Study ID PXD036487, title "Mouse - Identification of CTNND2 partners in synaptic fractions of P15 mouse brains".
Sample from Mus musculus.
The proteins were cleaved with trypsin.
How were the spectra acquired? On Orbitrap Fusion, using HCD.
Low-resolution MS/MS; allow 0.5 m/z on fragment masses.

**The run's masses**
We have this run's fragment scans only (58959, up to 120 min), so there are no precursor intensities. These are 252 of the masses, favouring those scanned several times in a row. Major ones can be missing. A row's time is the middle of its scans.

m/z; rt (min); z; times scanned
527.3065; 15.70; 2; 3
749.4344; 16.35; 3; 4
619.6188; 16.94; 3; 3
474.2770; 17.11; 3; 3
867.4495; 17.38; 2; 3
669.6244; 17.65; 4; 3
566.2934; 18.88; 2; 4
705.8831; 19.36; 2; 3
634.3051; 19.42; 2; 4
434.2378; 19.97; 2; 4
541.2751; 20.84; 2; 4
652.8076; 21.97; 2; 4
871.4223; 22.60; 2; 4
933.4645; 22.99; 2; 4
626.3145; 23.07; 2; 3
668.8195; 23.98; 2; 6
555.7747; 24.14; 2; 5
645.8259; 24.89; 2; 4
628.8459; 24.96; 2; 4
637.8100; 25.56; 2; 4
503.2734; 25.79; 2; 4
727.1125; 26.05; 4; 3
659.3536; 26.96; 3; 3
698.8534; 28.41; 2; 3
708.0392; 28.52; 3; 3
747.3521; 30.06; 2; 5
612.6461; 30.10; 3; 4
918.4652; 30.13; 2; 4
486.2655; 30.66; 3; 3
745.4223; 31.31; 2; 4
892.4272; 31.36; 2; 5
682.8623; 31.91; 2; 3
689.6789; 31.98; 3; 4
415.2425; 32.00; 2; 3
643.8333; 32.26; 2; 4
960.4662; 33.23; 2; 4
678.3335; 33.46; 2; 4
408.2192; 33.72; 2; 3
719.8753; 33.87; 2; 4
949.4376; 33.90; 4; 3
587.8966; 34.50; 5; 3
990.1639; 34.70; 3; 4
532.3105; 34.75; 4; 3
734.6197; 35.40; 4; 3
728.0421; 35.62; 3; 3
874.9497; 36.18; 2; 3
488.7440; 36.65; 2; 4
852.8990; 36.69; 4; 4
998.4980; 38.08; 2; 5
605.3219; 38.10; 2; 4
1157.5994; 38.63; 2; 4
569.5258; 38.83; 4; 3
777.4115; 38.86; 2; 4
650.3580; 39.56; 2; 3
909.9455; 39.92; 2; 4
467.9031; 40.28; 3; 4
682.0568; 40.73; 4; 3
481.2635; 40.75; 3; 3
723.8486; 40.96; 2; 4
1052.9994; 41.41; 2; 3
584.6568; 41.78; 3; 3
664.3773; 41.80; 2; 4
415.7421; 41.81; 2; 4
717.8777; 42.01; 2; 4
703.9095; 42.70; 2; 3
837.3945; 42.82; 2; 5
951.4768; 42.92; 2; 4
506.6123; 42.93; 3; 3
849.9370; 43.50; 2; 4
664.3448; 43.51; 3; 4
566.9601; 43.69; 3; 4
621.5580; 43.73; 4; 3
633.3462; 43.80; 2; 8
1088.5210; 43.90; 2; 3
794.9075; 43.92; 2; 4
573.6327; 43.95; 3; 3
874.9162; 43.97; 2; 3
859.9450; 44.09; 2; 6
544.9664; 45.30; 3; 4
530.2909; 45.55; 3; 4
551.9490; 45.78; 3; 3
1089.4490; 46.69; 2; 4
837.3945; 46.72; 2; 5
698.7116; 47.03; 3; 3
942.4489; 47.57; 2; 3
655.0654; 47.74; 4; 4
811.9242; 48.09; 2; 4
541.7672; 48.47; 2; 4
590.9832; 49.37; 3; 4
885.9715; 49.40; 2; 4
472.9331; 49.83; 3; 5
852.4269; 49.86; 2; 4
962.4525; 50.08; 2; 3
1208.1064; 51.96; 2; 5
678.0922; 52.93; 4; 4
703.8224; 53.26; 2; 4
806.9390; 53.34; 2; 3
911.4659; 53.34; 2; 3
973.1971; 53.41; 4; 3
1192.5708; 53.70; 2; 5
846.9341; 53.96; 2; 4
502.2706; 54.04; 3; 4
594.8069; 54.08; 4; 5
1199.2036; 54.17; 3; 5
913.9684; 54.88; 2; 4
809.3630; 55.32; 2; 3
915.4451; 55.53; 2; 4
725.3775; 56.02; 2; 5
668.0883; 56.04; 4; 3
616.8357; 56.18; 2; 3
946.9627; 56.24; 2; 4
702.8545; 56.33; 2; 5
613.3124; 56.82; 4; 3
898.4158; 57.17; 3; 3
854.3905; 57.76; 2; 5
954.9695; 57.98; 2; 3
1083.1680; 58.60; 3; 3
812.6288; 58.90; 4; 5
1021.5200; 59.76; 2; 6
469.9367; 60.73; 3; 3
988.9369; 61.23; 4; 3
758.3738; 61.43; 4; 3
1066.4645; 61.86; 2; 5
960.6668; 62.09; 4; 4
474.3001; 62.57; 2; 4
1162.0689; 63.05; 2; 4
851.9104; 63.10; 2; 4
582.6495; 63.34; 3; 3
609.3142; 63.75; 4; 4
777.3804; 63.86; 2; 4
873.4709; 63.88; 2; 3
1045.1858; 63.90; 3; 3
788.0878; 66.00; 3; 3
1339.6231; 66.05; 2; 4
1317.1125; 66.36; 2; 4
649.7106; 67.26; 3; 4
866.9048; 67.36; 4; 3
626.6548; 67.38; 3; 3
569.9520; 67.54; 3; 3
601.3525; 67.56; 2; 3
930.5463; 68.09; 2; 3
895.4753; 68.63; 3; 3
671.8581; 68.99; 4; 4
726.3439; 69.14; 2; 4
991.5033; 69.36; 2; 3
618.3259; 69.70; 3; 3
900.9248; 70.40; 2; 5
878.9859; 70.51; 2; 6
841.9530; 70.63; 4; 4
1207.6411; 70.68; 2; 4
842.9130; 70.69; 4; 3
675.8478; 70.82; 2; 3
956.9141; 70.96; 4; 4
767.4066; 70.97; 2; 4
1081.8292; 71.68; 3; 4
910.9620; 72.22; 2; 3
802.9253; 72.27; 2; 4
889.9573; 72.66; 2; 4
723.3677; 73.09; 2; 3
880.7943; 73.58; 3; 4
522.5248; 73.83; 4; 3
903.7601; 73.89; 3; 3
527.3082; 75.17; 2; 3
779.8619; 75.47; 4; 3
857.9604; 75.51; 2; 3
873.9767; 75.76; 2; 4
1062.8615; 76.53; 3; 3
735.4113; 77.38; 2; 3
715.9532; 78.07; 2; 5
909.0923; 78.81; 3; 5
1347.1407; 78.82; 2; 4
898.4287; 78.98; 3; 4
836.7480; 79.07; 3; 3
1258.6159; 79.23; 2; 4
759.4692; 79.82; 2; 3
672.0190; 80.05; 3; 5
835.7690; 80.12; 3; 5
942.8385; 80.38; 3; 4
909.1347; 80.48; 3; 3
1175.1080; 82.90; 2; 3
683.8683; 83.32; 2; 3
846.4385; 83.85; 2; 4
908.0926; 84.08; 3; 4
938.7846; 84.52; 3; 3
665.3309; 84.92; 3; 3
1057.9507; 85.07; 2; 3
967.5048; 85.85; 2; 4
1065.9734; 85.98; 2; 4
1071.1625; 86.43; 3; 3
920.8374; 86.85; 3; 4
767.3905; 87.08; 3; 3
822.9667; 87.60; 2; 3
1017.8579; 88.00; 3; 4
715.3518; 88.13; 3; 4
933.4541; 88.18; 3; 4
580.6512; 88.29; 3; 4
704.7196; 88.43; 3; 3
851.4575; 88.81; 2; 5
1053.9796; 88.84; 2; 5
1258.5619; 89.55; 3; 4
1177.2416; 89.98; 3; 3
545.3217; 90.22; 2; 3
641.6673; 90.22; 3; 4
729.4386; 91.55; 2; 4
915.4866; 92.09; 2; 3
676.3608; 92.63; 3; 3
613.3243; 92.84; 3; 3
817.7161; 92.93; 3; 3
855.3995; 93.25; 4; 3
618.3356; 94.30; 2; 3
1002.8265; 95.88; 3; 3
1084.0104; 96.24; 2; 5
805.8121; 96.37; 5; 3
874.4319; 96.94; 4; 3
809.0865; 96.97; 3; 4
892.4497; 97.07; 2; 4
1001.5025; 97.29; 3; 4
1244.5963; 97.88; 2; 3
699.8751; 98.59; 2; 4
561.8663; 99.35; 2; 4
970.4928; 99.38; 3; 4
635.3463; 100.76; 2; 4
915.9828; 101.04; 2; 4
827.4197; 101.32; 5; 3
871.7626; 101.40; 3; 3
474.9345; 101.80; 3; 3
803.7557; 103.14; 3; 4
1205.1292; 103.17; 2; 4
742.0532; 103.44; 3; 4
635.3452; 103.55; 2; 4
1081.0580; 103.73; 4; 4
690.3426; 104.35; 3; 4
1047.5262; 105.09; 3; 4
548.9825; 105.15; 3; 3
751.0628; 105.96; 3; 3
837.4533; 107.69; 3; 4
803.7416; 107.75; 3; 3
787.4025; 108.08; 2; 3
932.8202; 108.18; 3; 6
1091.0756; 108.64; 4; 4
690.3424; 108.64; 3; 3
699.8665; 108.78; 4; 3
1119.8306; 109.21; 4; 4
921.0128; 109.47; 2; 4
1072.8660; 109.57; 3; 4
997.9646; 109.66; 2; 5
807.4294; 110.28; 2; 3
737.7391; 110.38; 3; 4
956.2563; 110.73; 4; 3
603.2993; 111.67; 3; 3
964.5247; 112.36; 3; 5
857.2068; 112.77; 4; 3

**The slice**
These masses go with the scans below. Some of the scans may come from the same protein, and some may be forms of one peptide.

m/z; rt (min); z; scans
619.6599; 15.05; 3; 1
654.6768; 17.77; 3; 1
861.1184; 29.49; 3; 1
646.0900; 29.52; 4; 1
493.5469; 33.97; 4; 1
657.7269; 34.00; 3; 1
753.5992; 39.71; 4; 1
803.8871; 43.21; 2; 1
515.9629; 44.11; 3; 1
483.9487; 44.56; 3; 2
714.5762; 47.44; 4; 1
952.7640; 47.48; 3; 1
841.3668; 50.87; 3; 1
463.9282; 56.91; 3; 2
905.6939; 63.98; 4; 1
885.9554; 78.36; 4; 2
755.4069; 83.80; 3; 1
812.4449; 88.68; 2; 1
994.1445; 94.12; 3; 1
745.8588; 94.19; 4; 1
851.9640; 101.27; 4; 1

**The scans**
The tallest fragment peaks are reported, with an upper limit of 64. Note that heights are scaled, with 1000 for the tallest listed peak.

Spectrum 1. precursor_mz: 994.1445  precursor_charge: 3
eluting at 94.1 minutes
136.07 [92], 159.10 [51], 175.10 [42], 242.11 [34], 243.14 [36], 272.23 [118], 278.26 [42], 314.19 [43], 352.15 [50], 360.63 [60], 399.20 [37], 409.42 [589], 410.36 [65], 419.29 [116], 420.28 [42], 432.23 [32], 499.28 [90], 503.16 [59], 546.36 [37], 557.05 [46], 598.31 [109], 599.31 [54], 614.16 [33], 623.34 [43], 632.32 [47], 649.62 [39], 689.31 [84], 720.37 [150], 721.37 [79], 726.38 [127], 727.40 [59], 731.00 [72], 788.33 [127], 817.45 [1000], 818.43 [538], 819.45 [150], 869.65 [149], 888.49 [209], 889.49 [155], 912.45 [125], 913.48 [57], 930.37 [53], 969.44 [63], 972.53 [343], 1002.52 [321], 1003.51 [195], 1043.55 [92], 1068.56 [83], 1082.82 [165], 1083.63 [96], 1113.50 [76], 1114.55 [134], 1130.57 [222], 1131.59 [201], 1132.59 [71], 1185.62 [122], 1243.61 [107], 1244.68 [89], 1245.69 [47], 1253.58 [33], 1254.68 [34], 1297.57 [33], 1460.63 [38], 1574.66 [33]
Annotated peaks: y1+ +R at 175.10 | y2+ +P at 272.23 | y3+ +F at 419.29 | y5+ +GF at 623.34 | y6+ +P at 720.37 | y6++ at 360.63 | y7+ +P at 817.45 | y7++ at 409.42 | y8+ +A at 888.49 | y9+ +N at 1002.52 | y10+ +Q at 1130.57 | y11+ +L at 1243.61 | b3+ +VDH at 352.15 | b4+ +F at 499.28 | b5+ +V at 598.31 | b6+ +Q at 726.38 | b7+ +W at 912.45 | b8+ +G at 969.44 | b9+ +V at 1068.56 | b11+ +DN at 1297.57 | b12+ +Y at 1460.63 | b12++ at 731.00 | b13+ +N at 1574.66 | b13++ at 788.33 | b14++ +Y at 869.65 | b18++ at 1082.82 | y10-NH3+ at 1113.50 | imm Y at 136.07 | imm W at 159.10 | y3+ iso1 at 420.28 | b5+ iso1 at 599.31 | y6+ iso1 at 721.37 | b6+ iso1 at 727.40 | y7+ iso1 at 818.43 | b7+ iso1 at 913.48 | y9+ iso1 at 1003.51 | y10+ iso1 at 1131.59 | y11+ iso1 at 1244.68
Candidate: VDHFVQWGVDNYNYLQNAPPGFFPR
Reliability: 99%
Next best: none
Source protein: MICOS complex subunit Mic26 (Apoo, Q9DCZ4)

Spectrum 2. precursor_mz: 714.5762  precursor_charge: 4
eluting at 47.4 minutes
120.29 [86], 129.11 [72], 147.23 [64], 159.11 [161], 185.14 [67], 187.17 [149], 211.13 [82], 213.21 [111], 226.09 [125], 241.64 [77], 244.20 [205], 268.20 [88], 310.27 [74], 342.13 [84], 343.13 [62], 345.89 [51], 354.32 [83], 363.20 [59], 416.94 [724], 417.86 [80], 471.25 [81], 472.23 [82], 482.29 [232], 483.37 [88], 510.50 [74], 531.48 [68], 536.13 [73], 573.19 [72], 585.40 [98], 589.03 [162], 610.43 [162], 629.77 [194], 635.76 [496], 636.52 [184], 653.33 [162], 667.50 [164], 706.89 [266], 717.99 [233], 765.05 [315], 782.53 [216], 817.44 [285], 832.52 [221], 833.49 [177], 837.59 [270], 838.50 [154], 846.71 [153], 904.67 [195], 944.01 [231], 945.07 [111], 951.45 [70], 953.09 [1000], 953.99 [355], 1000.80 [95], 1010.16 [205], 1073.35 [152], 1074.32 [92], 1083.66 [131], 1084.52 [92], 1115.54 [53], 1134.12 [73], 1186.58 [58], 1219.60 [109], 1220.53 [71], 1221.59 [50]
Annotated peaks: y1+ +K at 147.23 | y2+ +P at 244.20 | y7+ at 832.52 | y7++ at 416.94 | y9++ +ND at 531.48 | y11++ +ED at 653.33 | y12++ +E at 717.99 | y13++ +E at 782.53 | y14++ +E at 846.71 | y15++ +D at 904.67 | y16++ +P at 953.09 | y16+++ at 635.76 | y17++ +N at 1010.16 | y18++ +F at 1083.66 | y19++ +T at 1134.12 | b2+ +VS at 187.17 | b8+ at 837.59 | b9+ +N at 951.45 | y1-H2O+ at 129.11 | y2-H2O+ at 226.09 | y3-H2O+ at 363.20 | y16-H2O++ at 944.01 | b3-H2O+ at 268.20 | a2+ at 159.11 | y10++ or b6+ at 589.03 | imm F at 120.29 | b8+ iso1 at 838.50
Candidate: VSVCAETFNPDEEEEDNDPRVVHPK
Reliability: 99%
Next best: none
Source protein: cAMP-dependent protein kinase type II-alpha regulatory subunit (Prkar2a, P12367)

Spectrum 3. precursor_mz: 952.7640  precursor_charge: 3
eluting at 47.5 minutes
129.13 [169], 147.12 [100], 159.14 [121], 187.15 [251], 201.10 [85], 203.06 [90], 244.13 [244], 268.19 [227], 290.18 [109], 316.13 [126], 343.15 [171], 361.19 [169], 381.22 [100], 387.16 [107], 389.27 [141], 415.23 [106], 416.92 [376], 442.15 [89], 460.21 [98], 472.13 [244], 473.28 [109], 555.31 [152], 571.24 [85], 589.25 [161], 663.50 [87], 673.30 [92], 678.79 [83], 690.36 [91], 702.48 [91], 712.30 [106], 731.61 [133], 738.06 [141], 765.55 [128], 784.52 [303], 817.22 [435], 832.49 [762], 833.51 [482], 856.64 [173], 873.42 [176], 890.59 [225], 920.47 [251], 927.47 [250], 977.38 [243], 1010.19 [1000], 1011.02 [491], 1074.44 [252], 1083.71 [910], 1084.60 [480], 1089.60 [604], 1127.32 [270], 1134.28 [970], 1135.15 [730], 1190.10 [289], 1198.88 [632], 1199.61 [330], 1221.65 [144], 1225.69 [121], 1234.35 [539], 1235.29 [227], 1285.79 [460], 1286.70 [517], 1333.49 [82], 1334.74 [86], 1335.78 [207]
Annotated peaks: y1+ +K at 147.12 | y2+ +P at 244.13 | y3+ +H at 381.22 | y5++ +VV at 290.18 | y7+ +PR at 832.49 | y7++ at 416.92 | y17++ at 1010.19 | y18++ +F at 1083.71 | y19++ +T at 1134.28 | y20++ +E at 1198.88 | y21++ +A at 1234.35 | y22++ +C at 1285.79 | y23+++ +V at 890.59 | b2+ +VS at 187.15 | b4+ +VC at 389.27 | b5+ +A at 460.21 | b6+ +E at 589.25 | b7+ +T at 690.36 | y1-H2O+ at 129.13 | b3-H2O+ at 268.19 | b5-H2O+ at 442.15 | b6-H2O+ at 571.24 | b13-H2O++ at 702.48 | a2+ at 159.14 | a4+ at 361.19 | y7+ iso1 at 833.51
Candidate: VSVCAETFNPDEEEEDNDPRVVHPK as its M+1 isotope
Reliability: 75%
Next best: VSVCAETFNPDEEEEDN[+0.9840]DPRVVHPK (10%); VSVCAETFN[+0.9840]PDEEEEDNDPRVVHPK (10%)
Either deamidation, or the instrument picked a heavier isotope.
Source protein: cAMP-dependent protein kinase type II-alpha regulatory subunit (Prkar2a, P12367)

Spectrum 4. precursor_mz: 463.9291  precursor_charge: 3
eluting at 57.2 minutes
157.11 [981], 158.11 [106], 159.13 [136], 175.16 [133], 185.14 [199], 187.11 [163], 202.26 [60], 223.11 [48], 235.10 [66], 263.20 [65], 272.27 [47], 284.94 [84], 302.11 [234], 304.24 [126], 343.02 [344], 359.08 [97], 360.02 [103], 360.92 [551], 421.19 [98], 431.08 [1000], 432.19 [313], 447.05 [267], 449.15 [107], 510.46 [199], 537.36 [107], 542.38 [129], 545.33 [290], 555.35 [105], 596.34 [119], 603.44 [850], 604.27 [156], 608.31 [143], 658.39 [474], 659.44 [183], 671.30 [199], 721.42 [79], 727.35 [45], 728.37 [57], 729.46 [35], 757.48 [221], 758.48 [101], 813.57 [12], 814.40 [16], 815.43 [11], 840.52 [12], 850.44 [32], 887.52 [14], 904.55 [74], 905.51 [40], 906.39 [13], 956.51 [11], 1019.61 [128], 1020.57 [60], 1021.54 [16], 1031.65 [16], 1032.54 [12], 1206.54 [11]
Annotated peaks: y1+ +R at 175.16 | y2+ +E at 304.24 | y4+ +LK at 545.33 | y5+ +L at 658.39 | y6+ +V at 757.48 | y7+ +F at 904.55 | y8+ +D at 1019.61 | y8++ at 510.46 | y10++ +GE at 603.44 | b2+ +AI at 185.14 | b11++ at 608.31 | a2+ or y1-H2O+ at 157.11 | y5+ iso1 at 659.44 | y6+ iso1 at 758.48 | y7+ iso1 at 905.51 | y8+ iso1 at 1020.57
Candidate: AIGEDFVLLKER
Reliability: 99%
Next best: none
Source protein: Misshapen-like kinase 1 (Mink1, Q9JM52)

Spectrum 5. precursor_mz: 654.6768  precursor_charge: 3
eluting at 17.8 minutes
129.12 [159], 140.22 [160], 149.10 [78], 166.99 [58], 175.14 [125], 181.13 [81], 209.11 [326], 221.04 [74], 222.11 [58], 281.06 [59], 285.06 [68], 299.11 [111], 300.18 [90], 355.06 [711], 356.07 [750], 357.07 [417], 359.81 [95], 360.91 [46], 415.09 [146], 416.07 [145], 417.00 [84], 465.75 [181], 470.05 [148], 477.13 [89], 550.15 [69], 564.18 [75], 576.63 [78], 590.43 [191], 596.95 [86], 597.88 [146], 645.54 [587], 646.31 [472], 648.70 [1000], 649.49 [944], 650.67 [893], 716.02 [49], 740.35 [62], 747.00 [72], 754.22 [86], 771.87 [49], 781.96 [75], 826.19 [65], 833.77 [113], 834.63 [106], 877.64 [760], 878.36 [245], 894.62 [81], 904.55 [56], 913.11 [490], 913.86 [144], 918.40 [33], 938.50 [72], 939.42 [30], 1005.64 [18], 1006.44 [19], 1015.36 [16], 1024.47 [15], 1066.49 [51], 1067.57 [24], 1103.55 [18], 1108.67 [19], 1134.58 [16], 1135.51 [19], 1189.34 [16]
Annotated peaks: y1+ +R at 175.14 | y7+ at 740.35 | y9+ +PT at 938.50 | y10+ +K at 1066.49 | y11++ +L at 590.43 | y14++ +PES at 747.00 | y16++ +SS at 833.77 | y17++ +S at 877.64 | y18++ +A at 913.11 | b2+ +HA at 209.11 | b10+ at 1024.47 | b18++ at 894.62 | b18+++ at 596.95 | b9-H2O+ at 878.36 | a2+ at 181.13 | y9++ or b5+ at 470.05 | p-H2O+++ at 648.70 | y9+ iso1 at 939.42 | y10+ iso1 at 1067.57
Candidate: HASSSPESLKPTPAPGSRR
Reliability: 99%
Next best: none
Source protein: Serine/arginine repetitive matrix protein 2 (Srrm2, Q8BTI8)

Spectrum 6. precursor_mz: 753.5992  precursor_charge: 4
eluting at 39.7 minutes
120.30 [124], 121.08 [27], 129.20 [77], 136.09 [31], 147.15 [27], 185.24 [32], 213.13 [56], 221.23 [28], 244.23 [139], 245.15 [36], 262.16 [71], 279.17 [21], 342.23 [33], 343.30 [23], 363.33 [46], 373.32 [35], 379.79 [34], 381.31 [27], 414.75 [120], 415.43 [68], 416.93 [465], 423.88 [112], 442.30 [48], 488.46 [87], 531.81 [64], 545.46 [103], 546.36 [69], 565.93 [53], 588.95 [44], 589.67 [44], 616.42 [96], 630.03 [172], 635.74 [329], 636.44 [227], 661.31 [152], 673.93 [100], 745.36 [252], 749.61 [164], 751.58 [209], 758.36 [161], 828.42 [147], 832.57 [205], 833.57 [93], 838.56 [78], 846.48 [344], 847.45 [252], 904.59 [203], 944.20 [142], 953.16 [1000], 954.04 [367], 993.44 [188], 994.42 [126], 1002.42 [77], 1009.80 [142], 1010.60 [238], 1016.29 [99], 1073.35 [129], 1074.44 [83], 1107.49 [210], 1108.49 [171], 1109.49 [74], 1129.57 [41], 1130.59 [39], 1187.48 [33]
Compared with scan 2, this peptide measures about 156.09 Da heavier. Shared peaks include scan 2's y1+, y2+, y7+, y7++, y15++, y16++, y16+++ and y17++. Moved by the same mass: that scan's b8+ to 993.44 (b9+ here), b9+ to 1107.49 (b10+ here).
Annotated peaks: y1+ +K at 147.15 | y2+ +P at 244.23 | y3+ +H at 381.31 | y7+ at 832.57 | y7++ at 416.93 | y10++ +DND at 588.95 | y15++ at 904.59 | y16++ +P at 953.16 | y16+++ at 635.74 | y17++ +N at 1009.80 | y17+++ at 673.93 | b4+ at 442.30 | b6+ +CA at 616.42 | b7+ +E at 745.36 | b7++ at 373.32 | b8+ +T at 846.48 | b8++ at 423.88 | b9+ +F at 993.44 | b10+ +N at 1107.49 | y3-H2O+ at 363.33 | b8-H2O+ at 828.42 | b11-NH3+ at 1187.48 | b10-H2O++ or b5+ at 545.46 | y7+ iso1 at 833.57 | b9+ iso1 at 994.42 | b10+ iso1 at 1108.49
Candidate: RVSVCAETFNPDEEEEDNDPRVVHPK
Reliability: 99%
Next best: none
Source protein: cAMP-dependent protein kinase type II-alpha regulatory subunit (Prkar2a, P12367)

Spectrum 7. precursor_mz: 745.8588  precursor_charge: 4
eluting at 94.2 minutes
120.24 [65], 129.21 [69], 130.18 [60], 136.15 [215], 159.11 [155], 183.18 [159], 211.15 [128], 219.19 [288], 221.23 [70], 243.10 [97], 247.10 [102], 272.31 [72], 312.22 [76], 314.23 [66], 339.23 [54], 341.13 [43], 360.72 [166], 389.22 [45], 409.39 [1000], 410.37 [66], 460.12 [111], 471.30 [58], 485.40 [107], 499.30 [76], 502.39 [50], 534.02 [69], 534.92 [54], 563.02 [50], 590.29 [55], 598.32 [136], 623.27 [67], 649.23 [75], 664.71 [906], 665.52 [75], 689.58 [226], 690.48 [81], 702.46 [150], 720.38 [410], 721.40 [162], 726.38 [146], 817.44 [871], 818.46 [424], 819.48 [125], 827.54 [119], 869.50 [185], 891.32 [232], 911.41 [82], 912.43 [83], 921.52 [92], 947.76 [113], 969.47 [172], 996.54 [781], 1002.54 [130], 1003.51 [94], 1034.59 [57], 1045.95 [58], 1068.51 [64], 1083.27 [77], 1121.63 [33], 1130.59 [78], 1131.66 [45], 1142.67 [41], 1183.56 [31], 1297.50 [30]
The same neutral mass as scan 1, in a different charge state and at about the same time. Recurring here: that scan's y2+, y5+, y6+, y6++, y7+, y7++, y9+ and y10+.
Annotated peaks: y2+ +PR at 272.31 | y5+ +GFF at 623.27 | y5++ at 312.22 | y6+ +P at 720.38 | y6++ at 360.72 | y7+ +P at 817.44 | y7++ at 409.39 | y9+ +NA at 1002.54 | y10+ +Q at 1130.59 | b4+ at 499.30 | b5+ +V at 598.32 | b6+ +Q at 726.38 | b7+ +W at 912.43 | b8+ +G at 969.47 | b8++ at 485.40 | b9+ +V at 1068.51 | b10+ +D at 1183.56 | b11+ +N at 1297.50 | b11++ at 649.23 | b14++ +YNY at 869.50 | y6-H2O+ at 702.46 | a4+ at 471.30 | imm F at 120.24 | imm Y at 136.15 | imm W at 159.11 | y6+ iso1 at 721.40 | y7+ iso1 at 818.46 | y9+ iso1 at 1003.51 | y10+ iso1 at 1131.66
Candidate: VDHFVQWGVDNYNYLQNAPPGFFPR
Reliability: 99%
Next best: none
Source protein: MICOS complex subunit Mic26 (Apoo, Q9DCZ4)

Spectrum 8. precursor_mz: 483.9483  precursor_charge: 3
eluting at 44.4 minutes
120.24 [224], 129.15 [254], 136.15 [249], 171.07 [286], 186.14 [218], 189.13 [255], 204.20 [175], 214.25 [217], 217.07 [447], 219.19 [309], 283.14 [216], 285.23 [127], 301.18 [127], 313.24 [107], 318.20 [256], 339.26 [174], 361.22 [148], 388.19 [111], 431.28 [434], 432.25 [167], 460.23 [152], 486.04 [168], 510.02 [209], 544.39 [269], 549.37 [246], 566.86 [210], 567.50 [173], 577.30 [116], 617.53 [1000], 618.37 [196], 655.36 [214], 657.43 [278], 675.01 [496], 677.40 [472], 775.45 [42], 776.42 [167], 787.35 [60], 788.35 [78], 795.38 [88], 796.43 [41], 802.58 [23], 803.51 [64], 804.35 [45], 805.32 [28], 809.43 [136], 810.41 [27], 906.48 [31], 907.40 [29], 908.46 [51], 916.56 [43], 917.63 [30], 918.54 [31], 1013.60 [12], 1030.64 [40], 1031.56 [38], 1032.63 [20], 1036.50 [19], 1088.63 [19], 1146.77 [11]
Annotated peaks: no assignments
Candidate: not identified

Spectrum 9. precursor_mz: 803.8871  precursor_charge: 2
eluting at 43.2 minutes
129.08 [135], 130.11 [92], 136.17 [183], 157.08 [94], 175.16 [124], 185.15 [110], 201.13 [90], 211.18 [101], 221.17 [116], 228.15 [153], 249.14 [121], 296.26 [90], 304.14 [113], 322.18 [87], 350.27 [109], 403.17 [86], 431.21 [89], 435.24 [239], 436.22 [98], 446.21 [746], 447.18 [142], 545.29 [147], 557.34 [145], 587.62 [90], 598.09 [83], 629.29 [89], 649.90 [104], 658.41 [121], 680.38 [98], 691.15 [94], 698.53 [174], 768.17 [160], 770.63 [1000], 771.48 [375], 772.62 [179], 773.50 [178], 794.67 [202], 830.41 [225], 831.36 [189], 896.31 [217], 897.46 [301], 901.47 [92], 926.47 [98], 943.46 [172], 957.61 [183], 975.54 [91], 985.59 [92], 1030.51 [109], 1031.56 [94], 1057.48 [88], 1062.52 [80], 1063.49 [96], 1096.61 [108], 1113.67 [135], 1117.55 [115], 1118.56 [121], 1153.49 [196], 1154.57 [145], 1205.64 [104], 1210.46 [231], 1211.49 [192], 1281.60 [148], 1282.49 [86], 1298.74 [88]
Annotated peaks: y1+ +R at 175.16 | y4+ +PSS at 446.21 | y5+ +V at 545.29 | y6+ +I at 658.41 | y8+ +GD at 830.41 | y9+ +L at 943.46 | y10+ +S at 1030.51 | y11+ +S at 1117.55 | b5+ at 403.17 | b12+ at 1062.52 | y1-H2O+ at 157.08 | y9-NH3+ at 926.47 | y4+ iso1 at 447.18
Candidate: SGGNSSSSLGDIVPSSR
Reliability: 99%
Next best: none
Source protein: Voltage-dependent L-type calcium channel subunit beta-2 (Cacnb2, Q8CC27)

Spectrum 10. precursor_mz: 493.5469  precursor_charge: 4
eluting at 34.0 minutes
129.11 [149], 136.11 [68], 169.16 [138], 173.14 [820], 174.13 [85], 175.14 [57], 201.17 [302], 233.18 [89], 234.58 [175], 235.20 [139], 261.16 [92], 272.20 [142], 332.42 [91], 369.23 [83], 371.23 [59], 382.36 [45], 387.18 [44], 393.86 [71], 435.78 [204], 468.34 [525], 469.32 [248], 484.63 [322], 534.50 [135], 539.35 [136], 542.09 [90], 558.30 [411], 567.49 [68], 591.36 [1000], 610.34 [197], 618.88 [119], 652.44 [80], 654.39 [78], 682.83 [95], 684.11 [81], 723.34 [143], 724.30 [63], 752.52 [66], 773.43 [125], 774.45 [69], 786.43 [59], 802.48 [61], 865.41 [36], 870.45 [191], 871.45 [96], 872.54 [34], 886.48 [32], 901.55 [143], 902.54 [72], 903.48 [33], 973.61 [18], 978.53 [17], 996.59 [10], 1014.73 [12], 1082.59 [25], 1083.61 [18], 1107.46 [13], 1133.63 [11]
Annotated peaks: y2+ +PR at 272.20 | y4+ +PV at 468.34 | y4++ at 234.58 | y5+ +A at 539.35 | y6+ +A at 610.34 | y7+ +Y at 773.43 | y7++ at 387.18 | y8+ +P at 870.45 | y8++ at 435.78 | y12++ at 654.39 | y15+++ +AHR at 558.30 | b2+ +SL at 201.17 | b7++ at 382.36 | b9+ +PL at 973.61 | b14++ at 752.52 | a2+ at 173.14 | y14+++ or b15+++ at 534.50 | imm Y at 136.11 | y7+ iso1 at 774.45 | y8+ iso1 at 871.45
Candidate: SLVAHRVPLKPYAAPVPR
Reliability: 99%
Next best: none
Source protein: Misshapen-like kinase 1 (Mink1, Q9JM52)

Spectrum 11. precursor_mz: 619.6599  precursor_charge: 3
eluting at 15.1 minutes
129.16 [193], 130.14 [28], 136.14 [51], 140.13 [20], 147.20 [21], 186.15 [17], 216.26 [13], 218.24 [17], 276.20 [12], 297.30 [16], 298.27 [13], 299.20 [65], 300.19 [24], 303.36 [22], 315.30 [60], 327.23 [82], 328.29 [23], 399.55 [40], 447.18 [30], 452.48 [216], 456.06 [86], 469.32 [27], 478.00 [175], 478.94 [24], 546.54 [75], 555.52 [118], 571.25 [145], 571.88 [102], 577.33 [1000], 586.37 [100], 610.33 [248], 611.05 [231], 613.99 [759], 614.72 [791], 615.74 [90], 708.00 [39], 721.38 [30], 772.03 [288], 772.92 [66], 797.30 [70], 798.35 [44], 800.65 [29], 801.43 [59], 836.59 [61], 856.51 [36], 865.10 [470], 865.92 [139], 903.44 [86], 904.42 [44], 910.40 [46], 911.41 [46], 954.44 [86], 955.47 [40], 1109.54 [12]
Annotated peaks: y1+ +K at 147.20 | y9+ at 954.44 | y9++ at 478.00 | y16++ at 836.59 | y17++ +G at 865.10 | y17+++ at 577.33 | b2+ +KG at 186.15 | b9+ at 903.44 | b9++ at 452.48 | y1-H2O+ at 129.16 | b6-H2O+ at 610.33 | b17+++ or y17-H2O+++ at 571.25 | b9+ iso1 at 904.42 | y9+ iso1 at 955.47
Candidate: KGSLKNGSMGSPVNQQPK
Reliability: 90%
Next best: none
Source protein: Protein FAM219A (Fam219a, Q9D772)

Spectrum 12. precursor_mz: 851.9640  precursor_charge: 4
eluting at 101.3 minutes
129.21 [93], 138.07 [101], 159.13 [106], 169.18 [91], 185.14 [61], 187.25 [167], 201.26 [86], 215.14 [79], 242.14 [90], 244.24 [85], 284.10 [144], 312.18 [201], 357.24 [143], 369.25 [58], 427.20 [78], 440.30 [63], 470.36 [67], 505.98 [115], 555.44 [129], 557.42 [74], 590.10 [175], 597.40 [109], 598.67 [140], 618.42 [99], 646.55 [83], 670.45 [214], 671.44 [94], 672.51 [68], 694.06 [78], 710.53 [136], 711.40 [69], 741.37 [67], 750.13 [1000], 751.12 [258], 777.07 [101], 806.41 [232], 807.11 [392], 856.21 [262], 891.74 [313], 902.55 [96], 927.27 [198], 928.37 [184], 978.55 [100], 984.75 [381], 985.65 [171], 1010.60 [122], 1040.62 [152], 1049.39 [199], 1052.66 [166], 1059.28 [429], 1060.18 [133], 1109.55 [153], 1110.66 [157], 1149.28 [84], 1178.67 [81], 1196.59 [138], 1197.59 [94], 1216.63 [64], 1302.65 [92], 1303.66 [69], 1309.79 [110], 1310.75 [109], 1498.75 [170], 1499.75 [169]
Annotated peaks: y2+ +HR at 312.18 | y3+ +D at 427.20 | y5+ +AV at 597.40 | y6+ +L at 710.53 | y10+ at 1052.66 | y12+ +SY at 1302.65 | y14+ +PV at 1498.75 | y14++ at 750.13 | y16++ +VL at 856.21 | y17++ +A at 891.74 | y18++ +A at 927.27 | y18+++ at 618.42 | y19++ +D at 984.75 | b2+ +TL at 215.14 | b3++ +W at 201.26 | b4+ +R at 557.42 | b5+ +I at 670.45 | b8+ +PEN at 1010.60 | b8++ at 505.98 | b9+ +V at 1109.55 | b9++ at 555.44 | b10+ +S at 1196.59 | b11+ +L at 1309.79 | b13++ +QD at 777.07 | y9-NH3+ at 978.55 | b10-H2O+ at 1178.67 | a2+ at 187.25 | y15++ or y7-NH3+ at 806.41 | imm W at 159.13 | b5+ iso1 at 671.44 | y6+ iso1 at 711.40 | b10+ iso1 at 1197.59 | y12+ iso1 at 1303.66 | b11+ iso1 at 1310.75 | y14+ iso1 at 1499.75
Candidate: TLWRIPENVSLQDAAVLPVSYGTAILAVDHR
Reliability: 99%
Next best: none
Source protein: Quinone oxidoreductase-like protein 2 (Cryzl2, Q3UNZ8)

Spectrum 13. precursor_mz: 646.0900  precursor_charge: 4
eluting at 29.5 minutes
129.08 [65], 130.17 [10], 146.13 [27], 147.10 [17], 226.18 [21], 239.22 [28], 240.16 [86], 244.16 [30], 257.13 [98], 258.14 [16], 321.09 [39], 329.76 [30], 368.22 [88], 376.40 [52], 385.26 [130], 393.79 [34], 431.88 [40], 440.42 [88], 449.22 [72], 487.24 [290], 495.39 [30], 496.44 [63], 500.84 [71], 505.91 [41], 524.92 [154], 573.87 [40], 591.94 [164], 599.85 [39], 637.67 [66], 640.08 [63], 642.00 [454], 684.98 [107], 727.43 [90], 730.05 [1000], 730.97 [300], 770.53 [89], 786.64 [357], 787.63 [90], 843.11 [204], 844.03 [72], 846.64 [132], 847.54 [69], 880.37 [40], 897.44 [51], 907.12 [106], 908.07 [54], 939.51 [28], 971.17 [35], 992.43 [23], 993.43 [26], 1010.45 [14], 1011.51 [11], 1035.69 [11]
Annotated peaks: y12++ at 730.05 | y12+++ at 487.24 | y13++ +L at 786.64 | y13+++ at 524.92 | y14++ +I at 843.11 | y15++ +Q at 907.12 | y16++ +Q at 971.17 | b2+ +QQ at 257.13 | b3+ +Q at 385.26 | b7+ at 897.44 | b8+ +I at 1010.45 | b15+++ at 591.94 | b2-H2O+ at 239.22 | b2-NH3+ at 240.16 | b3-NH3+ at 368.22 | b7-NH3+ at 880.37 | b8-H2O+ at 992.43 | b8-NH3+ at 993.43 | b8+ iso1 at 1011.51
Candidate: QQQQQQQILPGDRKPLYHYGR
Reliability: 90%
Next best: none
Source protein: Misshapen-like kinase 1 (Mink1, Q9JM52)

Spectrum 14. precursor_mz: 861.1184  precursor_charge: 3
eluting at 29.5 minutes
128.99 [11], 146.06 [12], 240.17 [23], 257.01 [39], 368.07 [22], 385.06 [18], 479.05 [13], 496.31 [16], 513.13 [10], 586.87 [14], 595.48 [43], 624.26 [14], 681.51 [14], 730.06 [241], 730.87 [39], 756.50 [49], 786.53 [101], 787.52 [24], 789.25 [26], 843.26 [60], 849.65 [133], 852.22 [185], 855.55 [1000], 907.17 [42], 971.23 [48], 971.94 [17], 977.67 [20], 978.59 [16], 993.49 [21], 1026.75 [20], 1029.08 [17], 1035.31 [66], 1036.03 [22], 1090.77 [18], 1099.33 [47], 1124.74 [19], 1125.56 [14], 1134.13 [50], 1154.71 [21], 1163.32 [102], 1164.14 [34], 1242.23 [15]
Same neutral mass as scan 13, in a different charge state and at about the same time. Recurring here: that scan's b2+, y13++, y14++, y15++ and y16++.
Annotated peaks: y9++ at 595.48 | y13++ at 786.53 | y14++ +I at 843.26 | y15++ +Q at 907.17 | y16++ +Q at 971.23 | y17++ +Q at 1035.31 | y18++ +Q at 1099.33 | y19++ +Q at 1163.32 | b2+ +QQ at 257.01 | b2-NH3+ at 240.17 | b3-NH3+ at 368.07 | b8-NH3+ at 993.49 | y12++ or b18+++ at 730.06 | p-H2O+++ at 855.55
Candidate: QQQQQQQILPGDRKPLYHYGR
Reliability: 99%
Next best: none
Source protein: Misshapen-like kinase 1 (Mink1, Q9JM52)

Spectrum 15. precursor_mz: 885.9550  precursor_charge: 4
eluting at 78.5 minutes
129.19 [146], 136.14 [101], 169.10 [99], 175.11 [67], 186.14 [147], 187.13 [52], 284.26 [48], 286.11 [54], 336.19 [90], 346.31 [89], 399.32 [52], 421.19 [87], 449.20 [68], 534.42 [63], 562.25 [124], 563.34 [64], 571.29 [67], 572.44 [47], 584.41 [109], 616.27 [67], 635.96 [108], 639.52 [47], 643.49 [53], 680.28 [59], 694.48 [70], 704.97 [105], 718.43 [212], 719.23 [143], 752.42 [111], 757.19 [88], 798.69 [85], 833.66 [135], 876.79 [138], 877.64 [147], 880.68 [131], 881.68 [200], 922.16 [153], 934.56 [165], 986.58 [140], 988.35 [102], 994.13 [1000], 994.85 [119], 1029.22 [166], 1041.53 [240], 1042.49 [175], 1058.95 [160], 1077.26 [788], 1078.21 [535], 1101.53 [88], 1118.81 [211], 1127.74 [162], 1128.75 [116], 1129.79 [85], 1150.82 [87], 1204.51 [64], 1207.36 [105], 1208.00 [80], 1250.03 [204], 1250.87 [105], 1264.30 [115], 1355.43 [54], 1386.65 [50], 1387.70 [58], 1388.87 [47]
Annotated peaks: y5+ at 562.25 | y8+ +TDV at 877.64 | y9+ +G at 934.56 | y12++ +LET at 639.52 | y21++ at 1077.26 | y21+++ at 718.43 | y22++ +T at 1127.74 | y22+++ at 752.42 | y24++ +PF at 1250.03 | y24+++ at 833.66 | b2+ +GQ at 186.14 | b3++ +Y at 175.11 | b9+ at 1041.53 | b12+ +PFT at 1386.65 | b2-NH3+ at 169.10 | a4+ at 449.20 | y31+++ or y22-H2O++ at 1118.81 | imm Y at 136.14 | b9+ iso1 at 1042.49
Candidate: GQYQEKPPLPFTPGMEFSGAVLETGTDVSTVKK as its M+2 isotope
Reliability: 90%
Next best: none
Source protein: Quinone oxidoreductase-like protein 2 (Cryzl2, Q3UNZ8)

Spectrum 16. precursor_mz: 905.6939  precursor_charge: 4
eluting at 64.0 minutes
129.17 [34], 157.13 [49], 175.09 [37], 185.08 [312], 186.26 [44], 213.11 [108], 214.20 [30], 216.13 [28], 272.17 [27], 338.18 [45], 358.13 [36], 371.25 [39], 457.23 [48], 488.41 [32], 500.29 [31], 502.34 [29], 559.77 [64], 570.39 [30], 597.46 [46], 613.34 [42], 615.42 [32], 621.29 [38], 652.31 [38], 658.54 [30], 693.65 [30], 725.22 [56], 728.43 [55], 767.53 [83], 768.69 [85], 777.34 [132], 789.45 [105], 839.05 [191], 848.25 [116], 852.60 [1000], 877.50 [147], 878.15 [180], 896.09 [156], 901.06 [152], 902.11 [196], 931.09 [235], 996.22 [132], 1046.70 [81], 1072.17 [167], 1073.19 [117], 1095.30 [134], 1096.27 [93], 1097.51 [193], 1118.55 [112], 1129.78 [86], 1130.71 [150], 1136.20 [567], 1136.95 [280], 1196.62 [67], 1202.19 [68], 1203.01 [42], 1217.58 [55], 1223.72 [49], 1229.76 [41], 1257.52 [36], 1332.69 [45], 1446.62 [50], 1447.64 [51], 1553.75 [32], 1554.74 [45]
Annotated peaks: y3+ +HSK at 371.25 | y4+ +E at 500.29 | y5+ +I at 613.34 | y6+ +D at 728.43 | y8++ +FQ at 502.34 | y9+ +D at 1118.55 | y9++ at 559.77 | y10+ +V at 1217.58 | y11+ +D at 1332.69 | y12+ +N at 1446.62 | y20++ at 1129.78 | y23+++ +GLQ at 852.60 | y28++ at 1553.75 | y31+++ +PDS at 1136.20 | b2+ +VI at 213.11 | y1-H2O+ at 129.17 | y2-H2O+ at 216.13 | a2+ at 185.08 | p-H2O++++ at 901.06 | y12+ iso1 at 1447.64
Candidate: VIPDSDAHRAGLQEGDQVLAVNDVDFQDIEHSK as its M+2 isotope
Reliability: 90%
Next best: none
Source protein: PDZ domain-containing protein 11 (Pdzd11, Q9CZG9)

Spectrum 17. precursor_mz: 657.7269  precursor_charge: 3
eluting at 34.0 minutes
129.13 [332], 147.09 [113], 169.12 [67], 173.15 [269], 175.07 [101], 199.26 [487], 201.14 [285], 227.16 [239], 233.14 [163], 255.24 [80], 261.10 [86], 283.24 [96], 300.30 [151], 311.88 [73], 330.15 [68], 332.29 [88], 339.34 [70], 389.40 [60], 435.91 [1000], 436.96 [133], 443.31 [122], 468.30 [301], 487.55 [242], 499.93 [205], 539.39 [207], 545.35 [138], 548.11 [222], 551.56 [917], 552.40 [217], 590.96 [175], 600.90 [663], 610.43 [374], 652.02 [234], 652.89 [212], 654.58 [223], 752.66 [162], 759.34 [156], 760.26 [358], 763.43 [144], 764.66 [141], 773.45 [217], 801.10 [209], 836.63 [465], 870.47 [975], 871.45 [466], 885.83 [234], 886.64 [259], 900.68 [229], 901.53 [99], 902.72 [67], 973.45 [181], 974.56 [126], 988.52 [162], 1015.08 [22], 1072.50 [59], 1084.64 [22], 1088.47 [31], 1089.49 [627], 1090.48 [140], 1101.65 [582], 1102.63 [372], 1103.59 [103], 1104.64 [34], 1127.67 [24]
The same neutral mass as scan 10, in a different charge state and at about the same time. Recurring here: that scan's b14++, y4+, y5+, y6+, y7+, y8+, y8++ and y12++.
Annotated peaks: y1+ +R at 175.07 | y4+ +PVP at 468.30 | y5+ +A at 539.39 | y6+ +A at 610.43 | y7+ +Y at 773.45 | y8+ +P at 870.47 | y8++ at 435.91 | y9++ +K at 499.93 | y12++ +VPL at 654.58 | y15++ +AHR at 836.63 | b2+ +SL at 201.14 | b3+ +V at 300.30 | b7+ at 763.43 | b9+ +PL at 973.45 | b9++ at 487.55 | b10+ +K at 1101.65 | b10++ at 551.56 | b14++ at 752.66 | b10-NH3+ at 1084.64 | a2+ at 173.15 | b11-H2O++ or y16+++ at 590.96 | y14++ or b15++ at 801.10 | p-H2O+++ at 652.02 | y8+ iso1 at 871.45 | b9+ iso1 at 974.56 | b10+ iso1 at 1102.63
Candidate: SLVAHRVPLKPYAAPVPR
Reliability: 99%
Next best: none
Source protein: Misshapen-like kinase 1 (Mink1, Q9JM52)

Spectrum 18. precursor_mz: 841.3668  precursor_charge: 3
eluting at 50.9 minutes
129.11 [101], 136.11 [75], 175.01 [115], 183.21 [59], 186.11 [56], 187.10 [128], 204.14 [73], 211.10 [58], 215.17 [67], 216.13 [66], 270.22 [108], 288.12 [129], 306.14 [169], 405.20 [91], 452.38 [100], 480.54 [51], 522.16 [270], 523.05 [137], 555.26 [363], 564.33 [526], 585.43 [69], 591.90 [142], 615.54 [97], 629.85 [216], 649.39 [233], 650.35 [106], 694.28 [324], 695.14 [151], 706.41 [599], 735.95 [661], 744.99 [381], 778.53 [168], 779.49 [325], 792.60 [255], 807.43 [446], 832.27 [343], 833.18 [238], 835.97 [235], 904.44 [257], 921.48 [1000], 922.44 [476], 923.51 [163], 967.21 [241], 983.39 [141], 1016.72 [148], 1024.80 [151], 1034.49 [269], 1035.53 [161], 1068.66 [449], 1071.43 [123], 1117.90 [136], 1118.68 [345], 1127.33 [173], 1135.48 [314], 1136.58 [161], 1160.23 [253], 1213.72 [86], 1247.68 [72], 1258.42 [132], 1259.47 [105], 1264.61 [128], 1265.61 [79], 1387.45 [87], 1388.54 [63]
Annotated peaks: y1+ +R at 175.01 | y2+ +M at 306.14 | y3+ +V at 405.20 | y5+ +PF at 649.39 | y6+ +G at 706.41 | y7+ +T at 807.43 | y8+ +N at 921.48 | y9+ +I at 1034.49 | y10+ +T at 1135.48 | y11+ +E at 1264.61 | b3++ +VQH at 183.21 | b12+ at 1258.42 | b12++ at 629.85 | b13+ +E at 1387.45 | b13++ at 694.28 | b14++ +T at 744.99 | y2-H2O+ at 288.12 | y8-NH3+ at 904.44 | y11-NH3+ at 1247.68 | b2-NH3+ at 211.10 | b14-H2O++ at 735.95 | imm Y at 136.11 | y5+ iso1 at 650.35 | y8+ iso1 at 922.44 | y9+ iso1 at 1035.53 | y10+ iso1 at 1136.58 | b12+ iso1 at 1259.47 | y11+ iso1 at 1265.61 | b13+ iso1 at 1388.54
Candidate: VQHCHYCGGS[-18.0106]GM[+15.9949]ETINTGPFVMR
Reliability: 50%
Next best: VQH[+15.9949]CHYCGGS[-18.0106]GMETINTGPFVMR (10%)
Localization is not certain.
Source protein: DnaJ homolog subfamily A member 3, mitochondrial (Dnaja3, Q99M87), if the peptide is right

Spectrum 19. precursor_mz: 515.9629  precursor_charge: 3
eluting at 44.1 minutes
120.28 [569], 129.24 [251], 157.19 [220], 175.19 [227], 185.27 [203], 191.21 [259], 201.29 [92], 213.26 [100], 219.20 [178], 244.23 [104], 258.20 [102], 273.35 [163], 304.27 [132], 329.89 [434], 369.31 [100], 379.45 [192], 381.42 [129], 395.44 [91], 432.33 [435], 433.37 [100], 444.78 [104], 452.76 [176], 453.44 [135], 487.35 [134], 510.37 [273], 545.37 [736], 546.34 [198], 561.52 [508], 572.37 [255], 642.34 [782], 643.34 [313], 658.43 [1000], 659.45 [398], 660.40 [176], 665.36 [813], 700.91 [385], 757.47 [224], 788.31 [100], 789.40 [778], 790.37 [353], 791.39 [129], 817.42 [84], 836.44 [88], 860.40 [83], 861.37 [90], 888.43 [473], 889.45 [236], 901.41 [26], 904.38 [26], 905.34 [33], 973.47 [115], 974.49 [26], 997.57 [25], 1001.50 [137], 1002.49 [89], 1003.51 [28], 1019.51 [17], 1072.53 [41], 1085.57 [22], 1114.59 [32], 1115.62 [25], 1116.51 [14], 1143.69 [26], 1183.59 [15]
Relative to scan 4, the neutral mass is about 156.10 Da heavier. The peaks in common include that scan's y1+, y2+, y4+, y5+, y6+ and y8+.
Annotated peaks: y1+ +R at 175.19 | y2+ +E at 304.27 | y3+ +K at 432.33 | y4+ +L at 545.37 | y4++ at 273.35 | y5+ +L at 658.43 | y5++ at 329.89 | y6+ +V at 757.47 | y6++ at 379.45 | y7++ +F at 452.76 | y8+ +D at 1019.51 | b6+ at 642.34 | b7+ +F at 789.40 | b7++ at 395.44 | b8+ +V at 888.43 | b8++ at 444.78 | b9+ +L at 1001.50 | b10+ +L at 1114.59 | y1-H2O+ at 157.19 | imm F at 120.28 | y3+ iso1 at 433.37 | y4+ iso1 at 546.34 | b6+ iso1 at 643.34 | y5+ iso1 at 659.45 | b7+ iso1 at 790.37 | b8+ iso1 at 889.45 | b9+ iso1 at 1002.49 | b10+ iso1 at 1115.62
Candidate: RAIGEDFVLLKER
Reliability: 99%
Next best: none
Source protein: Misshapen-like kinase 1 (Mink1, Q9JM52)

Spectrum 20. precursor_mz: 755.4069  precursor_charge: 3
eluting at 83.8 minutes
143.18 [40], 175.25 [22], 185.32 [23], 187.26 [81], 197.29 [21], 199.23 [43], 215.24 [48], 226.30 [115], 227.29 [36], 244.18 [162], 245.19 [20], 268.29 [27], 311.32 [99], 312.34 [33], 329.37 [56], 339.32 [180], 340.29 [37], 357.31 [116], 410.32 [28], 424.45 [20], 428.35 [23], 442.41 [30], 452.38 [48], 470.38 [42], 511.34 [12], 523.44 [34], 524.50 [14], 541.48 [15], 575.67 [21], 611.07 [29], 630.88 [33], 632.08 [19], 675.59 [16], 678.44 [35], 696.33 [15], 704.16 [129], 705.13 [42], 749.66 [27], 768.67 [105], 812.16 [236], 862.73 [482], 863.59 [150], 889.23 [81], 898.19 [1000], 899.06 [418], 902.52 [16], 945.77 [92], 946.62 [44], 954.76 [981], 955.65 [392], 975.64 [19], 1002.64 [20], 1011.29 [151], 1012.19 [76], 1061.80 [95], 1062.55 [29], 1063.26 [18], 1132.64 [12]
Annotated peaks: y1+ +R at 175.25 | y5+ at 678.44 | y12++ at 704.16 | y13++ +E at 768.67 | y14++ +S at 812.16 | y15++ +T at 862.73 | y16++ +A at 898.19 | y17++ +I at 954.76 | y18++ +I at 1011.29 | y19++ +T at 1061.80 | b2+ +AA at 143.18 | b3+ +T at 244.18 | b4+ +I at 357.31 | b5+ +I at 470.38 | y16-H2O++ at 889.23 | b3-H2O+ at 226.30 | b4-H2O+ at 339.32 | b5-H2O+ at 452.38 | b6-H2O+ at 523.44 | p-H2O+++ at 749.66 | b6-H2O+ iso1 at 524.50
Candidate: AATIIATSEGSLWGLDRVTFR
Reliability: 99%
Next best: none
Source protein: cAMP-dependent protein kinase type II-alpha regulatory subunit (Prkar2a, P12367)

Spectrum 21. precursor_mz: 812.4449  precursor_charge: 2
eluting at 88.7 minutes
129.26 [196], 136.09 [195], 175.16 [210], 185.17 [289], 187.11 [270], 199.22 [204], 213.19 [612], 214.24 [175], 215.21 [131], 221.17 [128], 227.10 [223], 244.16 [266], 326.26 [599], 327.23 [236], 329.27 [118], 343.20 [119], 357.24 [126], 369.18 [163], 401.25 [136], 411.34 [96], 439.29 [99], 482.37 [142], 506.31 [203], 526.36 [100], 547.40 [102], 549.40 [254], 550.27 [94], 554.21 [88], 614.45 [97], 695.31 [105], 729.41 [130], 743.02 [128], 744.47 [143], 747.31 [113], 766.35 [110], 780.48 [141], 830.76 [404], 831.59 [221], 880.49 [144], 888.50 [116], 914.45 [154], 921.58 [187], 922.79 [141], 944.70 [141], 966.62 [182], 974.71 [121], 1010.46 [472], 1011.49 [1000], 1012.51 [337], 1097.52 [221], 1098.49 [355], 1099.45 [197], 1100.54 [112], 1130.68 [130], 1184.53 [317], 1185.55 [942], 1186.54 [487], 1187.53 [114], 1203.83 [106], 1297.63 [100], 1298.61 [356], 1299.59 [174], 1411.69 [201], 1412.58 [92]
Annotated peaks: y1+ +R at 175.16 | y8+ at 1010.46 | y9+ +S at 1097.52 | y9++ at 549.40 | y10+ +S at 1184.53 | y11+ +L at 1297.63 | b2+ +VL at 213.19 | b3+ +L at 326.26 | b4+ +L at 439.29 | b5+ +S at 526.36 | b9+ at 880.49 | a2+ at 185.17 | a4+ at 411.34 | imm Y at 136.09
Candidate: VLLLSSPGLEEFYR as its M+1 isotope
Reliability: 90%
Next best: none

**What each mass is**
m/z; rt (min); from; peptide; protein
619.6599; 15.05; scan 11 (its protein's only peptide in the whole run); KGSLKNGSMGSPVNQQPK; Fam219a (rests on one peptide)
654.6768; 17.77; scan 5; HASSSPESLKPTPAPGSRR; Srrm2
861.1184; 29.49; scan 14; QQQQQQQILPGDRKPLYHYGR; Mink1
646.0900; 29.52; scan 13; QQQQQQQILPGDRKPLYHYGR; Mink1
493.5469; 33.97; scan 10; SLVAHRVPLKPYAAPVPR; Mink1
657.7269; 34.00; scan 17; SLVAHRVPLKPYAAPVPR; Mink1
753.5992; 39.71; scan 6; RVSVCAETFNPDEEEEDNDPRVVHPK; Prkar2a
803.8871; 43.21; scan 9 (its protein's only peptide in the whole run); SGGNSSSSLGDIVPSSR; Cacnb2 (rests on one peptide)
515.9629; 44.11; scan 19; RAIGEDFVLLKER; Mink1
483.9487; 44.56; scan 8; unknown; -
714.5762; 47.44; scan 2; VSVCAETFNPDEEEEDNDPRVVHPK; Prkar2a
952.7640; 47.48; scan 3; VSVCAETFNPDEEEEDNDPRVVHPK as its M+1 isotope (uncertain); Prkar2a
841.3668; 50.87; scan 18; VQHCHYCGGS[-18.0106]GM[+15.9949]ETINTGPFVMR (uncertain); Dnaja3, if the peptide is right
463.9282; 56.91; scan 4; AIGEDFVLLKER; Mink1
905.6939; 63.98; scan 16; VIPDSDAHRAGLQEGDQVLAVNDVDFQDIEHSK as its M+2 isotope; Pdzd11
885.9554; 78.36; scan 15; GQYQEKPPLPFTPGMEFSGAVLETGTDVSTVKK as its M+2 isotope; Cryzl2
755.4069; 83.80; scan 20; AATIIATSEGSLWGLDRVTFR; Prkar2a
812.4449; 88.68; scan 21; VLLLSSPGLEEFYR as its M+1 isotope; -
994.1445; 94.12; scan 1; VDHFVQWGVDNYNYLQNAPPGFFPR; Apoo
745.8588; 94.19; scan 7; VDHFVQWGVDNYNYLQNAPPGFFPR; Apoo
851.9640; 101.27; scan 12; TLWRIPENVSLQDAAVLPVSYGTAILAVDHR; Cryzl2

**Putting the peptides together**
- Scans 2, 3, 6 and 20: 3 peptides of cAMP-dependent protein kinase type II-alpha regulatory subunit (Prkar2a, P12367). These scans cover residues 94-119 and 215-235 of its 401 residues.
- Scans 4, 10, 13, 14, 17 and 19: 4 peptides of Misshapen-like kinase 1 (Mink1, Q9JM52). These scans cover residues 491-511, 583-600 and 772-784 of its 1308 residues.
- Scans 12 and 15: 2 peptides of Quinone oxidoreductase-like protein 2 (Cryzl2, Q3UNZ8). These scans cover residues 73-105 and 128-158 of its 350 residues.